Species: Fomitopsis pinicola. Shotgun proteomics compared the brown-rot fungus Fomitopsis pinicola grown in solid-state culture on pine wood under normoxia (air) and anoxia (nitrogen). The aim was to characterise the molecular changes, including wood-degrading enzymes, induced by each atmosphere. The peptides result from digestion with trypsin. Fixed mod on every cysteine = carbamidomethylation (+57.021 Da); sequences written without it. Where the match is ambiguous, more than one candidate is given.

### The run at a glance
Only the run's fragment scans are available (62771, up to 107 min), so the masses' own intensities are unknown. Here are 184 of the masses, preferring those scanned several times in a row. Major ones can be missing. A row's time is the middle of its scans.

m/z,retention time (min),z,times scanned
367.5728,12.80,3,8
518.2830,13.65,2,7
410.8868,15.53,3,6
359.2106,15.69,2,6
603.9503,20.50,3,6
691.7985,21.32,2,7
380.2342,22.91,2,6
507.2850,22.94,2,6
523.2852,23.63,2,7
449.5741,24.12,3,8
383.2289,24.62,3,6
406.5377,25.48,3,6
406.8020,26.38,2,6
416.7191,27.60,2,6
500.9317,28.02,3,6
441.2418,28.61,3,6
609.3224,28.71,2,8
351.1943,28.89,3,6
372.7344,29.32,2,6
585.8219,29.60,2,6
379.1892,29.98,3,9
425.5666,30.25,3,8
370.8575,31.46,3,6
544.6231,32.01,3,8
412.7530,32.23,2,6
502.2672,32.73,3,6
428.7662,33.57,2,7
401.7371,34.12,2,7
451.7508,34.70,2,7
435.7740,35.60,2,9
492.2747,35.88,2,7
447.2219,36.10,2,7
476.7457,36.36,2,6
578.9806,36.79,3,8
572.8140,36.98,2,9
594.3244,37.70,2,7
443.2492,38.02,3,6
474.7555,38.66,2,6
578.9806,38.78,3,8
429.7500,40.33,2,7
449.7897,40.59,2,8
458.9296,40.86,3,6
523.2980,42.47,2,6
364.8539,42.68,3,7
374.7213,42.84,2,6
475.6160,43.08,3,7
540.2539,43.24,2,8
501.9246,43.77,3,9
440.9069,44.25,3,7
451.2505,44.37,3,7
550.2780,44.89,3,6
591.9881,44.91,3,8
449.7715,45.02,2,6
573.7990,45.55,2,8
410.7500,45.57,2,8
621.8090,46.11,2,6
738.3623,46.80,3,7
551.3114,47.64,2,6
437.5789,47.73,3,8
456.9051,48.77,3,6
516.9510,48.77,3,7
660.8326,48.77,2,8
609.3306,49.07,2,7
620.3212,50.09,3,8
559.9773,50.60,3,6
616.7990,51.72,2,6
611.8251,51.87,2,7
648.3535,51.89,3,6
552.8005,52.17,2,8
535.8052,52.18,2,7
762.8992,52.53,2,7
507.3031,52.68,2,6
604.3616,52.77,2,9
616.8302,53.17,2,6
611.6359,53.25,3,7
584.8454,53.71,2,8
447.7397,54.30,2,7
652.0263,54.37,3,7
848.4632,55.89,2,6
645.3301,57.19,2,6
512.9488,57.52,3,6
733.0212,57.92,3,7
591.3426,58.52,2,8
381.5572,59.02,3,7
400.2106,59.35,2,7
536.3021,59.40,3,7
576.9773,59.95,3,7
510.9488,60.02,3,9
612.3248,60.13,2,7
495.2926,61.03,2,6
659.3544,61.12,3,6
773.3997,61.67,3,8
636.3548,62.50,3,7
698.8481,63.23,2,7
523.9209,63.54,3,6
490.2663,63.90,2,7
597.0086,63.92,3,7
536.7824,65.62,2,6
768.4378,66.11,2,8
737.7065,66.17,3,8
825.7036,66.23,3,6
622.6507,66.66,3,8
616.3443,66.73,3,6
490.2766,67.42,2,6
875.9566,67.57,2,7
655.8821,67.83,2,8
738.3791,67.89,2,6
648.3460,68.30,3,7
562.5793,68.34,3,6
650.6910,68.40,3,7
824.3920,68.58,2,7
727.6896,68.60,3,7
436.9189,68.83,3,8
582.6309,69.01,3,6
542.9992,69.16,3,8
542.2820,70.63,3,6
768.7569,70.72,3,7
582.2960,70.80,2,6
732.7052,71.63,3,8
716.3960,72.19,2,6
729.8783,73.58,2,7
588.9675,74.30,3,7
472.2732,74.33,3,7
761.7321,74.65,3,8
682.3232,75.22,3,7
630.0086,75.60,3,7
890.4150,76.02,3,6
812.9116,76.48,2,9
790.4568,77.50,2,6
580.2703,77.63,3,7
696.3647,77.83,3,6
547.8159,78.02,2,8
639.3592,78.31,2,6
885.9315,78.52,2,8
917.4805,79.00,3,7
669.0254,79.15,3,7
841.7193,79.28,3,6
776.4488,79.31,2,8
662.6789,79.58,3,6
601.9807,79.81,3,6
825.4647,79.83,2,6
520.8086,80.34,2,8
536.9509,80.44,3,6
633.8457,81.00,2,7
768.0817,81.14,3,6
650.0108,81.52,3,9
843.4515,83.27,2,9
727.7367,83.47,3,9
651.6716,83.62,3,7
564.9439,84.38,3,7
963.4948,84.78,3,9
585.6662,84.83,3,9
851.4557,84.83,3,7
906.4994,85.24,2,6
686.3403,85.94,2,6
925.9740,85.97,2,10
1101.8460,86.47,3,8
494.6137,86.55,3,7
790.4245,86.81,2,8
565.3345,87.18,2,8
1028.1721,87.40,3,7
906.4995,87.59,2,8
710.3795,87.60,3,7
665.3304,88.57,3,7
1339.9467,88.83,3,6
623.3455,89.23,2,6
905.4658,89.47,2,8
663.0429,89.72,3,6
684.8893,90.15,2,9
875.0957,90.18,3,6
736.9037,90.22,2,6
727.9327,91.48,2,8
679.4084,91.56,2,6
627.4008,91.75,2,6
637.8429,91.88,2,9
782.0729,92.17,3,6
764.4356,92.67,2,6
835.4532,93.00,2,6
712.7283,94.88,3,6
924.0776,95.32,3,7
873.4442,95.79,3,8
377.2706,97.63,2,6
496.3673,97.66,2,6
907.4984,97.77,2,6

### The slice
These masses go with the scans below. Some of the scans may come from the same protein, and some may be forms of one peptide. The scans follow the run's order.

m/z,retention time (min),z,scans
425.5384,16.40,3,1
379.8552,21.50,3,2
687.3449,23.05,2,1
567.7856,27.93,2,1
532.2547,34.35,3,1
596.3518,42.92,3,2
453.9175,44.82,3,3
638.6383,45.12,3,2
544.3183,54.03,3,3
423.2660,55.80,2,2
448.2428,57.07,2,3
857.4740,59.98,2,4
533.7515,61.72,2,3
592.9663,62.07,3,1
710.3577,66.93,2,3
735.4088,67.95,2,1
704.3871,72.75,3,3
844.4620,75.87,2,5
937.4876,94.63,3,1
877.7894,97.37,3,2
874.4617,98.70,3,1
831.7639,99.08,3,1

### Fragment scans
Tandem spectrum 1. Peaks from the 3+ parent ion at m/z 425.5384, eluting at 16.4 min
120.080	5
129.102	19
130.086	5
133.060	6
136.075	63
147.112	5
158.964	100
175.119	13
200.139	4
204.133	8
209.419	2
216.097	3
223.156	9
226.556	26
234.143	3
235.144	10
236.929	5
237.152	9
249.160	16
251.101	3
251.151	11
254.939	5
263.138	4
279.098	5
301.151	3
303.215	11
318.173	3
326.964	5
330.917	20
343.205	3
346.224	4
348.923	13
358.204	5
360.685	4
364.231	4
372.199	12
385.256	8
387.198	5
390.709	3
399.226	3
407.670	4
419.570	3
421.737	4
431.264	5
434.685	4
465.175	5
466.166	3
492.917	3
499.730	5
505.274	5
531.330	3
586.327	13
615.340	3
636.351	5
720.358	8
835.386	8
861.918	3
Hits:
- YIYDSQSDKR 0.99
Explained peaks: 136.075 immonium Y; 175.119 y1; 249.160 a2; 303.215 y2; 360.685 y6²⁺; 499.730 y8²⁺; 505.274 y4; 720.358 y6; 835.386 y7

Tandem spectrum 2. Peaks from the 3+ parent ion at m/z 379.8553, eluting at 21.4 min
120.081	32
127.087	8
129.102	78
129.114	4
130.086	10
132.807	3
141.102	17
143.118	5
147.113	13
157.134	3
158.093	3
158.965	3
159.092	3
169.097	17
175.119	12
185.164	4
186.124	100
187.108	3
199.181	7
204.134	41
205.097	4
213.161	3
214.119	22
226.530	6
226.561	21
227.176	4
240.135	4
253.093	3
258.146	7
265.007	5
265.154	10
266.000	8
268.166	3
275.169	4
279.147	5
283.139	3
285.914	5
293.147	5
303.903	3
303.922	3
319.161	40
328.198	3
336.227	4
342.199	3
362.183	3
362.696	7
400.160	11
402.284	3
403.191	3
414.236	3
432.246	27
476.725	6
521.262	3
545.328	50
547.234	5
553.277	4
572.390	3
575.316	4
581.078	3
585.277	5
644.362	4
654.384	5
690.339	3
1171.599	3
Hits:
- GKFDHFMQK 0.99
Explained peaks: 120.081 immonium F; 129.102 y1-H2O; 130.086 y1-NH3; 147.113 y1; 158.093 b3-H2O²⁺; 169.097 b2-NH3; 186.124 b2; 258.146 y2-NH3; 275.169 y2; 293.147 b5²⁺; 400.160 FDH internal; 403.191 y6²⁺; 476.725 y7²⁺; 553.277 y4; 585.277 b5; 690.339 y5

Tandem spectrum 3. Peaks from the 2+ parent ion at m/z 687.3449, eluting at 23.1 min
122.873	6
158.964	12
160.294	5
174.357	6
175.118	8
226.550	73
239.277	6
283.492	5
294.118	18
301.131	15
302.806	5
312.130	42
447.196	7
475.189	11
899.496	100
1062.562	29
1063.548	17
Hits:
- SSHYPNEIVTAR 0.90
Explained peaks: 175.118 y1; 294.118 b3-H2O; 301.131 HY internal; 312.130 b3; 447.196 a4; 475.189 b4; 899.496 y8; 1062.562 y9

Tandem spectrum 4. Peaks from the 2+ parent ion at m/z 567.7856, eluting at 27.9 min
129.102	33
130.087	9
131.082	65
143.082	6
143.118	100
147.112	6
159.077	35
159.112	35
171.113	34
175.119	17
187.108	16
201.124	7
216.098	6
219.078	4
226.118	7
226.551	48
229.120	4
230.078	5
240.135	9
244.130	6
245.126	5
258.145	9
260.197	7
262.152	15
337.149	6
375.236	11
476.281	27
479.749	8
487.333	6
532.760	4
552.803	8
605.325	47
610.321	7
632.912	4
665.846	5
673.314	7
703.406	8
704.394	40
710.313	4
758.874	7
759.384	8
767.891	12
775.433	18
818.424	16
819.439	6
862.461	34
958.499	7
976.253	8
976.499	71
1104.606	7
Hits:
- SAGTDTDNILK 0.99
Explained peaks: 129.102 y1-H2O; 130.087 y1-NH3; 131.082 a2; 147.112 y1; 159.077 b2; 216.098 b3; 260.197 y2; 479.749 y9-H2O²⁺; 487.333 y4; 703.406 y6; 818.424 y7; 958.499 y9-H2O; 976.499 y9

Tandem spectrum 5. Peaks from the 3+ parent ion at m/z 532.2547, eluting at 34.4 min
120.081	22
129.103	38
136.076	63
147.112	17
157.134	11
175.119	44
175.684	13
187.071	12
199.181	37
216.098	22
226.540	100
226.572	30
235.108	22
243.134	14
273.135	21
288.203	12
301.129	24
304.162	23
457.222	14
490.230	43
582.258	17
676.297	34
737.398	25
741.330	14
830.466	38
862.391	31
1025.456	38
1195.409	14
Hits:
- LGVYHYSVGEGEER 0.99
Explained peaks: 136.076 immonium Y; 175.119 y1; 301.129 y5-H2O²⁺; 304.162 y2; 457.222 GVYH internal; 490.230 y4; 676.297 y6; 741.330 y13²⁺; 862.391 y8; 1025.456 y9

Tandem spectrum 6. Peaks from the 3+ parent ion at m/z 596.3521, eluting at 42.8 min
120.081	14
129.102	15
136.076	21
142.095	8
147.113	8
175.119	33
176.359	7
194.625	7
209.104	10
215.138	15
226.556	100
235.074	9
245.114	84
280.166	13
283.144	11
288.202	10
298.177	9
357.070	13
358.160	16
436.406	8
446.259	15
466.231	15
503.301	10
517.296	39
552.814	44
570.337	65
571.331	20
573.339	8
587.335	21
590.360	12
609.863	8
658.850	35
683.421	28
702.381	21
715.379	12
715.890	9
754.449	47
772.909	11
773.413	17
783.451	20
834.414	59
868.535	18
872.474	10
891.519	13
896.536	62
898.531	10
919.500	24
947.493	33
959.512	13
Hits:
- RTQIINGLHALPGQIR 0.90
Explained peaks: 175.119 y1; 288.202 y2; 298.177 b5-NH3²⁺; 446.259 y8²⁺; 517.296 b9²⁺; 552.814 b10²⁺; 570.337 y5; 590.360 p-H2O³⁺; 683.421 y6; 754.449 y7; 783.451 b7; 868.535 a8; 891.519 y8; 896.536 b8

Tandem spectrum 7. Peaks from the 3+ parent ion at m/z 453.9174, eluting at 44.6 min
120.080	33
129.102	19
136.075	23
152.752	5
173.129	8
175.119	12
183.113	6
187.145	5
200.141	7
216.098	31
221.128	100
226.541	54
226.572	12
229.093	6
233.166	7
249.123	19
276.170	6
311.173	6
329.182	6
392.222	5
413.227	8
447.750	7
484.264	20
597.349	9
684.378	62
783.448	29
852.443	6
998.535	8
Hits:
- TFLSQVSIAHTR 0.99
Explained peaks: 120.080 immonium F; 175.119 y1; 216.098 SQ internal; 221.128 a2; 249.123 b2; 276.170 y2; 311.173 LSQ-H2O internal; 329.182 LSQ internal; 392.222 y7²⁺; 413.227 y3; 447.750 y8-NH3²⁺; 484.264 y4; 597.349 y5; 684.378 y6; 783.448 y7; 998.535 y9

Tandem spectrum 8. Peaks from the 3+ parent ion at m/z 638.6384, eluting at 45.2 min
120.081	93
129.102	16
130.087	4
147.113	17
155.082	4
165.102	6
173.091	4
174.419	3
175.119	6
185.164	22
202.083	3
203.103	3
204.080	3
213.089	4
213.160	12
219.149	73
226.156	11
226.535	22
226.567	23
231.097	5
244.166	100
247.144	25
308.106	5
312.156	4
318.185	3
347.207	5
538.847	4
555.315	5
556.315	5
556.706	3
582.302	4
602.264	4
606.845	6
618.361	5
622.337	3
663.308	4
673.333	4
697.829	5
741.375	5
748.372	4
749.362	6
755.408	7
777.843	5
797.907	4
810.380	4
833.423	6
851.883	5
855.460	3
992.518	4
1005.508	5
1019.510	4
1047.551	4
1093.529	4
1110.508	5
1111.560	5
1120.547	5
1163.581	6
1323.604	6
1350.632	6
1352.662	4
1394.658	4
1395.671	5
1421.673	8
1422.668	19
Hits:
- IVFCACGTSYHSAIATR 0.99
Explained peaks: 120.081 immonium F; 165.102 y3-H2O²⁺; 175.119 y1; 185.164 a2; 213.160 b2; 347.207 y3; 582.302 y11²⁺; 618.361 y6; 697.829 y13²⁺; 755.408 y7; 777.843 y14²⁺; 1005.508 y9; 1163.581 y11; 1323.604 y12; 1394.658 y13; 1395.671 y13 M+1

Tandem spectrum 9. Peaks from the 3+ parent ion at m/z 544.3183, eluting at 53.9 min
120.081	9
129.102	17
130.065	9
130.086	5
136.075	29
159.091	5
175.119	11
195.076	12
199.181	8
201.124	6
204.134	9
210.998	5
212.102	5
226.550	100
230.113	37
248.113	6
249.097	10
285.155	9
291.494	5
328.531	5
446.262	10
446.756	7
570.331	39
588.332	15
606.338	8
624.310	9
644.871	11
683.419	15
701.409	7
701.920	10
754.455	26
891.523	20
Compared with scan 6, this peptide measures about 156.10 Da lighter. Recurring here: scan 6's y1, y6, y7, y8 and y8²⁺.
Hits:
- TQIINGLHALPGQIR 0.99
Explained peaks: 175.119 y1; 212.102 b2-H2O; 230.113 b2; 285.155 ING internal; 446.262 y8²⁺; 570.331 b5; 588.332 y11²⁺; 644.871 y12²⁺; 683.419 y6; 701.409 y13²⁺; 754.455 y7; 891.523 y8

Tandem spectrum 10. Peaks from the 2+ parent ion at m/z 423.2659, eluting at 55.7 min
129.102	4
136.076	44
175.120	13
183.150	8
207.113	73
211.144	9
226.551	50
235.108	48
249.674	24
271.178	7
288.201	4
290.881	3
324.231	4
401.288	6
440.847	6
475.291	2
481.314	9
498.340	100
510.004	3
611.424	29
Hits:
- AYLPIIR 0.99
Explained peaks: 136.076 immonium Y; 175.120 y1; 183.150 LP-CO internal; 207.113 a2; 211.144 LP internal; 235.108 b2; 249.674 y4²⁺; 271.178 y2-NH3; 288.201 y2; 324.231 LPI internal; 401.288 y3; 481.314 y4-NH3; 498.340 y4; 611.424 y5

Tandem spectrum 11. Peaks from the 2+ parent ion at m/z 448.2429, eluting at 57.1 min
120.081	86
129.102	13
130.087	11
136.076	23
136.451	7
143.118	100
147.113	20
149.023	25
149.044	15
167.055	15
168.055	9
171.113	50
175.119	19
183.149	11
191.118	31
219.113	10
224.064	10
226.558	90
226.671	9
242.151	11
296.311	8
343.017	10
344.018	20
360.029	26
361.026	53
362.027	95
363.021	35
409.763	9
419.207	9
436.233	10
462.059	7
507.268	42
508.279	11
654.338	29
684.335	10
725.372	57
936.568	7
Hits:
- GLAFANFR 0.99
Explained peaks: 120.081 immonium F; 143.118 a2; 171.113 b2; 175.119 y1; 191.118 AF-CO internal; 219.113 AF internal; 242.151 b3; 419.207 y3-NH3; 436.233 y3; 507.268 y4; 654.338 y5; 725.372 y6

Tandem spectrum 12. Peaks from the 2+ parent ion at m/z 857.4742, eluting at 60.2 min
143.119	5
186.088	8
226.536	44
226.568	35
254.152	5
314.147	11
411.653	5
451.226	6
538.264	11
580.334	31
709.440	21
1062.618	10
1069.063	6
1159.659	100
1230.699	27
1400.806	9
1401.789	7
Hits:
- NAQGLAPPAANPPNLLR 0.90
Explained peaks: 186.088 b2; 314.147 b3; 538.264 b6-NH3; 580.334 y11²⁺; 709.440 y6; 1062.618 y10; 1159.659 y11; 1230.699 y12; 1400.806 y14

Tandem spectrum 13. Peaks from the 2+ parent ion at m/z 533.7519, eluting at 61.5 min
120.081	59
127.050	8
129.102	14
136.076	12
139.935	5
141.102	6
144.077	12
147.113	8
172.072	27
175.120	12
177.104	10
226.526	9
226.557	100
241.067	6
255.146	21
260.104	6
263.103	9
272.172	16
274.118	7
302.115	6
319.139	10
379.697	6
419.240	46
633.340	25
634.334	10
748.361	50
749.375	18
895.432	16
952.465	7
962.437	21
Hits:
- NGFDVDFPR 0.99
Explained peaks: 120.081 immonium F; 144.077 a2; 172.072 b2; 175.120 y1; 255.146 y2-NH3; 263.103 FD internal; 272.172 y2; 302.115 b3-NH3; 319.139 b3; 419.240 y3; 633.340 y5; 748.361 y6; 895.432 y7; 952.465 y8

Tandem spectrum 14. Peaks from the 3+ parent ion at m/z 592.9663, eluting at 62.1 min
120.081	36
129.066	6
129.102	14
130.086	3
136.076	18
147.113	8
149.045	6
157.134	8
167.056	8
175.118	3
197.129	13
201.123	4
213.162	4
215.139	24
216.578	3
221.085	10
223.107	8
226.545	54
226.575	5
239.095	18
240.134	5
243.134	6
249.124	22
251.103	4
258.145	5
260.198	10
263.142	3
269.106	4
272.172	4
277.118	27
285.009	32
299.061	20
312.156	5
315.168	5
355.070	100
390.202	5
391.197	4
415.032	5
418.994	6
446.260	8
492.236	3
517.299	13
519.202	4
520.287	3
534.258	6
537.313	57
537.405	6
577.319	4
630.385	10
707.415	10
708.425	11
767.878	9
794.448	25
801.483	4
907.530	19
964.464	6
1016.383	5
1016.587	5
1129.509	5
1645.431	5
Hits:
- EISYMHSEGILAGELK 0.90
Explained peaks: 129.102 y1-H2O; 130.086 y1-NH3; 136.076 immonium Y; 147.113 y1; 215.139 a2; 243.134 b2; 260.198 y2; 312.156 b3-H2O; 446.260 y4; 517.299 y5; 577.319 y11²⁺; 630.385 y6; 767.878 y14²⁺; 1129.509 b10-H2O

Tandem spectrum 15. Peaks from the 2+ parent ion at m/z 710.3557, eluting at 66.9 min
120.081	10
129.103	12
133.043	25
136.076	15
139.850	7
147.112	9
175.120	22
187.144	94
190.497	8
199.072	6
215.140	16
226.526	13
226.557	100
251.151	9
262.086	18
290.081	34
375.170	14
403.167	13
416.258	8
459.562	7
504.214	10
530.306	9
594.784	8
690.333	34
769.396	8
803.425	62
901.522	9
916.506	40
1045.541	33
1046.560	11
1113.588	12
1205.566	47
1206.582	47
Hits:
- TICEILCNGLAR 0.99
Explained peaks: 133.043 immonium C(cam); 175.120 y1; 187.144 a2; 215.140 b2; 262.086 CE-CO internal; 290.081 CE internal; 375.170 b3; 403.167 ICE internal; 416.258 y4; 504.214 b4; 530.306 y5; 594.784 y10-NH3²⁺; 690.333 y6; 803.425 y7; 916.506 y8; 1045.541 y9; 1205.566 y10

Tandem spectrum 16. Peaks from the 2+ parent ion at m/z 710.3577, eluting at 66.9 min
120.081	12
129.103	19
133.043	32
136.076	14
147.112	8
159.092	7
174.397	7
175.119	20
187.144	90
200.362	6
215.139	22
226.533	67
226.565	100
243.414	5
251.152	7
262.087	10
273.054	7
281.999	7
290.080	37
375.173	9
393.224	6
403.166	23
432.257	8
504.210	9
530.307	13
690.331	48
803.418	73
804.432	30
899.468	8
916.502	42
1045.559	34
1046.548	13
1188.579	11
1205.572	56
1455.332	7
Same precursor as scan 15 and at about the same time. Shared peaks include scan 15's b4, y1, y5, y6, y7, y8, y9 and y10.
Hits:
- TICEILCNGLAR 0.99
Explained peaks: 133.043 immonium C(cam); 175.119 y1; 187.144 a2; 215.139 b2; 262.087 CE-CO internal; 290.080 CE internal; 375.173 b3; 403.166 ICE internal; 504.210 b4; 530.307 y5; 690.331 y6; 803.418 y7; 899.468 y8-NH3; 916.502 y8; 1045.559 y9; 1205.572 y10

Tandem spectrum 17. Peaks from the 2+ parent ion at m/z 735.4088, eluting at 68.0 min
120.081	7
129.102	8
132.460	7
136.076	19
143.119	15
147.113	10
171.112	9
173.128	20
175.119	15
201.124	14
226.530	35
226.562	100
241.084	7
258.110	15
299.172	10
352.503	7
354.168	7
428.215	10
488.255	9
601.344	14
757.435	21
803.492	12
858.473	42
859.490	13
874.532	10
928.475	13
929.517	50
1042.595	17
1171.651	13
Hits:
- GLQELATGVLANQR 0.99
Explained peaks: 143.119 a2; 171.112 b2; 175.119 y1; 258.110 QE internal; 299.172 b3; 428.215 b4; 488.255 y4; 601.344 y5; 757.435 y7; 858.473 y8; 929.517 y9; 1042.595 y10; 1171.651 y11

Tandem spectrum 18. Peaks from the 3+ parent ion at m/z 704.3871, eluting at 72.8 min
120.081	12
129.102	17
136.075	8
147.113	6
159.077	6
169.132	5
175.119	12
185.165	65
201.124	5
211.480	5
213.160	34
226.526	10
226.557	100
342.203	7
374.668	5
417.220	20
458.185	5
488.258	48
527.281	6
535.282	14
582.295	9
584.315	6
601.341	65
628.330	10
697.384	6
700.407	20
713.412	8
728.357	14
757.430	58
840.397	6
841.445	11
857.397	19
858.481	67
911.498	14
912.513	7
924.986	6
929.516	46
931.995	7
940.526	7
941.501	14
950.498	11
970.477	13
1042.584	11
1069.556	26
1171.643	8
Against scan 17, the neutral mass is about 641.34 Da heavier. Shared peaks include scan 17's y1, y4, y5, y7, y8, y9 and y11. Shifted by that mass: scan 17's b4 to 1069.556 (b10 here).
Hits:
- VLEGDKGLQELATGVLANQR 0.99
Explained peaks: 159.077 TG internal; 175.119 y1; 185.165 a2; 213.160 b2; 342.203 b3; 417.220 y3; 488.258 y4; 535.282 b10²⁺; 584.315 y5-NH3; 601.341 y5; 700.407 y6; 757.430 y7; 841.445 y8-NH3; 858.481 y8; 911.498 y9-H2O; 929.516 y9; 1069.556 b10; 1171.643 y11

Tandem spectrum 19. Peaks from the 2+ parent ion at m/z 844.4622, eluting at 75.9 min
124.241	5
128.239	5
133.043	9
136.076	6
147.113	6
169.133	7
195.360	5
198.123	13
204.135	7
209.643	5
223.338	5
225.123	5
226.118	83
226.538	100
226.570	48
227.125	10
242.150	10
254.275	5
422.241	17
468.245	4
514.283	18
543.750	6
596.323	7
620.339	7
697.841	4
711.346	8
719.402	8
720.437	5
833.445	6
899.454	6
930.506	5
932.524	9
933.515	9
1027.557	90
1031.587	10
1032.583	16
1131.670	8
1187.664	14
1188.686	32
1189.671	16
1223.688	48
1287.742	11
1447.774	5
Hits:
- GALCVGVVNVVGSTISR 0.90
Explained peaks: 133.043 immonium C(cam); 242.150 b3; 620.339 y6; 719.402 y7; 932.524 y9; 1031.587 y10; 1187.664 y12

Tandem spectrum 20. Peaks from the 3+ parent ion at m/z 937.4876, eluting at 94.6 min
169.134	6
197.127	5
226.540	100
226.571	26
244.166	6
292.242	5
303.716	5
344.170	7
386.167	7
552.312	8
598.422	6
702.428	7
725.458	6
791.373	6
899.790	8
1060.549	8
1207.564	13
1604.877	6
Hits:
- HGPLALIDENM(ox)PVIIVMTQDSLYPK 0.55
Explained peaks: 244.166 y2; 702.428 b7; 1060.549 b10; 1207.564 b11

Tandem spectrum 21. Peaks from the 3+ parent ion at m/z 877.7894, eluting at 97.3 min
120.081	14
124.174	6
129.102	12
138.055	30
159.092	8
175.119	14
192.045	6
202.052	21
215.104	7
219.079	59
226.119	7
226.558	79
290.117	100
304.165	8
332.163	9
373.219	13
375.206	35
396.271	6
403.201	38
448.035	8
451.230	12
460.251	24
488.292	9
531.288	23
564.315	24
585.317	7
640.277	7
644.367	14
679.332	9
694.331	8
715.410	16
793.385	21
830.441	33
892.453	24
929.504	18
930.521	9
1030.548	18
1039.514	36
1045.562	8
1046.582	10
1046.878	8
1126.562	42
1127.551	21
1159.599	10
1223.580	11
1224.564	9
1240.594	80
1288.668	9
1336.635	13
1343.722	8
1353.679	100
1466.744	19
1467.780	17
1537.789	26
Hits:
- LKVDFVDVEVAGAEETVDALASPTR 0.99
Explained peaks: 120.081 immonium F; 175.119 y1; 373.219 y3; 460.251 y4; 531.288 y5; 644.367 y6; 715.410 y7; 830.441 y8; 892.453 b17-H2O²⁺; 929.504 y9; 1030.548 y10; 1045.562 b9; 1159.599 y11; 1343.722 b13
Likely also present: AM(ox)AILNSFVNDIFER/2 at m/z 878.44, with 219.079 b2; 290.117 b3; 403.201 b4; 451.230 y3; 564.315 y4; 793.385 y6; 1039.514 y8; 1240.594 y10; 1353.679 y11

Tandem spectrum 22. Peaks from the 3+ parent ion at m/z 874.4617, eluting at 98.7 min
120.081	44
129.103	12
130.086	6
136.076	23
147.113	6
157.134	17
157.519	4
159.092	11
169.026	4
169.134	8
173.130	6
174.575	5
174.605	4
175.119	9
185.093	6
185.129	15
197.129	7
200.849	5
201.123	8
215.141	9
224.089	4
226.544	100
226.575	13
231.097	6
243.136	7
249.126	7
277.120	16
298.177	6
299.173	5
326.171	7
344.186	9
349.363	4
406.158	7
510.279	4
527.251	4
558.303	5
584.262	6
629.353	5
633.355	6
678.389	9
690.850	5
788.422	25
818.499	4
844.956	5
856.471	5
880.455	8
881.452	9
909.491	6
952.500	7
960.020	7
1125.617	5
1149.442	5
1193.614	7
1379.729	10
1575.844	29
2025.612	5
Hits:
- AIFEELTEIPVSVELASDFLDRK 0.90
Explained peaks: 120.081 immonium F; 129.103 y1-H2O; 130.086 y1-NH3; 147.113 y1; 157.134 a2; 185.129 b2; 678.389 y5; 788.422 y14²⁺; 844.956 y15²⁺; 880.455 y7; 909.491 y16²⁺; 960.020 y17²⁺; 1193.614 y10; 1379.729 y12; 1575.844 y14

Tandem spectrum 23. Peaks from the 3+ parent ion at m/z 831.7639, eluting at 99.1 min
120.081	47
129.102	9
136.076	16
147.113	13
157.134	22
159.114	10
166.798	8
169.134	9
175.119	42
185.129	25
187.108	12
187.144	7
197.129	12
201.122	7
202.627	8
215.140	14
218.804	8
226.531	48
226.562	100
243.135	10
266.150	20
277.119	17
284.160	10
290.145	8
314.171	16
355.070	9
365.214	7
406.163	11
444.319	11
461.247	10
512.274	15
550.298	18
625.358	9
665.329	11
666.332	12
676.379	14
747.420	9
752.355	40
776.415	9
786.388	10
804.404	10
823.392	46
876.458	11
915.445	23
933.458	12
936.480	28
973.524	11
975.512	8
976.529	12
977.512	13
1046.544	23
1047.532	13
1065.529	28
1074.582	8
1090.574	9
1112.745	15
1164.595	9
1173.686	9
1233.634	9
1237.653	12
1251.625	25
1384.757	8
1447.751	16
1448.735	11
Compared with scan 22, the neutral mass is about 128.09 Da lighter. Shared peaks include scan 22's b2. Shifted by that mass: that scan's y5 to 550.298 (y4 here), y7 to 752.355 (y6 here), y10 to 1065.529 (y9 here), y12 to 1251.625 (y11 here), y14 to 1447.751 (y13 here).
Hits:
- AIFEELTEIPVSVELASDFLDR 0.98
Explained peaks: 120.081 immonium F; 157.134 a2; 159.114 VS-CO internal; 169.134 PV-CO internal; 175.119 y1; 185.129 b2; 187.108 VS internal; 187.144 LT-CO internal; 197.129 PV internal; 215.140 LT internal; 243.135 EL internal; 266.150 PVS-H2O internal; 277.119 FE internal; 284.160 PVS internal; 290.145 y2; 314.171 ELA internal; 406.163 FEE internal; 461.247 b4; 512.274 PVSVE internal; 550.298 y4; 625.358 PVSVEL internal; 665.329 y5; 752.355 y6; 776.415 a7; 804.404 b7; 823.392 y7; 915.445 b8-H2O; 933.458 b8; 936.480 y8; 1046.544 b9; 1065.529 y9; 1164.595 y10; 1233.634 y11-H2O; 1251.625 y11; 1447.751 y13

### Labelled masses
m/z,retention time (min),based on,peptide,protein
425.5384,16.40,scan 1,YIYDSQSDKR,glutamine--fructose-6-phosphate transaminase (isomerizing) (S8F1D6)
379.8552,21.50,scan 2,GKFDHFMQK,glutamine--fructose-6-phosphate transaminase (isomerizing) (S8F1D6)
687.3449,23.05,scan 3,SSHYPNEIVTAR,glutamine--fructose-6-phosphate transaminase (isomerizing) (S8F1D6)
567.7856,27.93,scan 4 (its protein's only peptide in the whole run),SAGTDTDNILK,YjgF-like protein (S8DTE7) (rests on one peptide)
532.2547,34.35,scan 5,LGVYHYSVGEGEER,RRM domain-containing protein (S8G597)
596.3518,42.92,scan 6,RTQIINGLHALPGQIR,glutamine--fructose-6-phosphate transaminase (isomerizing) (S8F1D6)
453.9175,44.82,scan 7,TFLSQVSIAHTR,glutamine--fructose-6-phosphate transaminase (isomerizing) (S8F1D6)
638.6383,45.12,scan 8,IVFCACGTSYHSAIATR,glutamine--fructose-6-phosphate transaminase (isomerizing) (S8F1D6)
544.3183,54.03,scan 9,TQIINGLHALPGQIR,glutamine--fructose-6-phosphate transaminase (isomerizing) (S8F1D6)
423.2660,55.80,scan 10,AYLPIIR,glutamine--fructose-6-phosphate transaminase (isomerizing) (S8F1D6)
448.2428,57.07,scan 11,GLAFANFR,RRM domain-containing protein (S8G597)
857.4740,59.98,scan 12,NAQGLAPPAANPPNLLR,glutamine--fructose-6-phosphate transaminase (isomerizing) (S8F1D6)
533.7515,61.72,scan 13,NGFDVDFPR,glutamine--fructose-6-phosphate transaminase (isomerizing) (S8F1D6)
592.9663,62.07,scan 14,EISYMHSEGILAGELK,glutamine--fructose-6-phosphate transaminase (isomerizing) (S8F1D6)
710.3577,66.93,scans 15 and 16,TICEILCNGLAR,glutamine--fructose-6-phosphate transaminase (isomerizing) (S8F1D6)
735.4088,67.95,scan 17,GLQELATGVLANQR,glutamine--fructose-6-phosphate transaminase (isomerizing) (S8F1D6)
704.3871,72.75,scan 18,VLEGDKGLQELATGVLANQR,glutamine--fructose-6-phosphate transaminase (isomerizing) (S8F1D6)
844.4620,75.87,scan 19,GALCVGVVNVVGSTISR,glutamine--fructose-6-phosphate transaminase (isomerizing) (S8F1D6)
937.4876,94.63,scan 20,HGPLALIDENM(ox)PVIIVMTQDSLYPK (uncertain),"glutamine--fructose-6-phosphate transaminase (isomerizing) (S8F1D6), if the peptide is right"
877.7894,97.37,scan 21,LKVDFVDVEVAGAEETVDALASPTR,glutamine--fructose-6-phosphate transaminase (isomerizing) (S8F1D6)
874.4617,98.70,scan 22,AIFEELTEIPVSVELASDFLDRK,glutamine--fructose-6-phosphate transaminase (isomerizing) (S8F1D6)
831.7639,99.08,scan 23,AIFEELTEIPVSVELASDFLDR,glutamine--fructose-6-phosphate transaminase (isomerizing) (S8F1D6)

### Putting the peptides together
- Scans 1, 2, 3, 6, 7, 8, 9, 10, 12, 13, 14, 15, 16, 17, 18, 19, 21, 22 and 23: 18 peptides of glutamine--fructose-6-phosphate transaminase (isomerizing) (FOMPIDRAFT_1025697, S8F1D6, Fomitopsis schrenkii). These scans cover residues 18-29, 76-87, 150-159, 183-194, 209-250, 335-343, 374-380, 385-424, 456-472, 519-534, 536-555, 578-593 and 680-688 of its 697 residues. Scan 20 may belong here too.
- Scans 5 and 11: 2 peptides of RRM domain-containing protein (FOMPIDRAFT_1155185, S8G597, Fomitopsis schrenkii). These scans cover residues 176-183 and 363-376 of its 542 residues.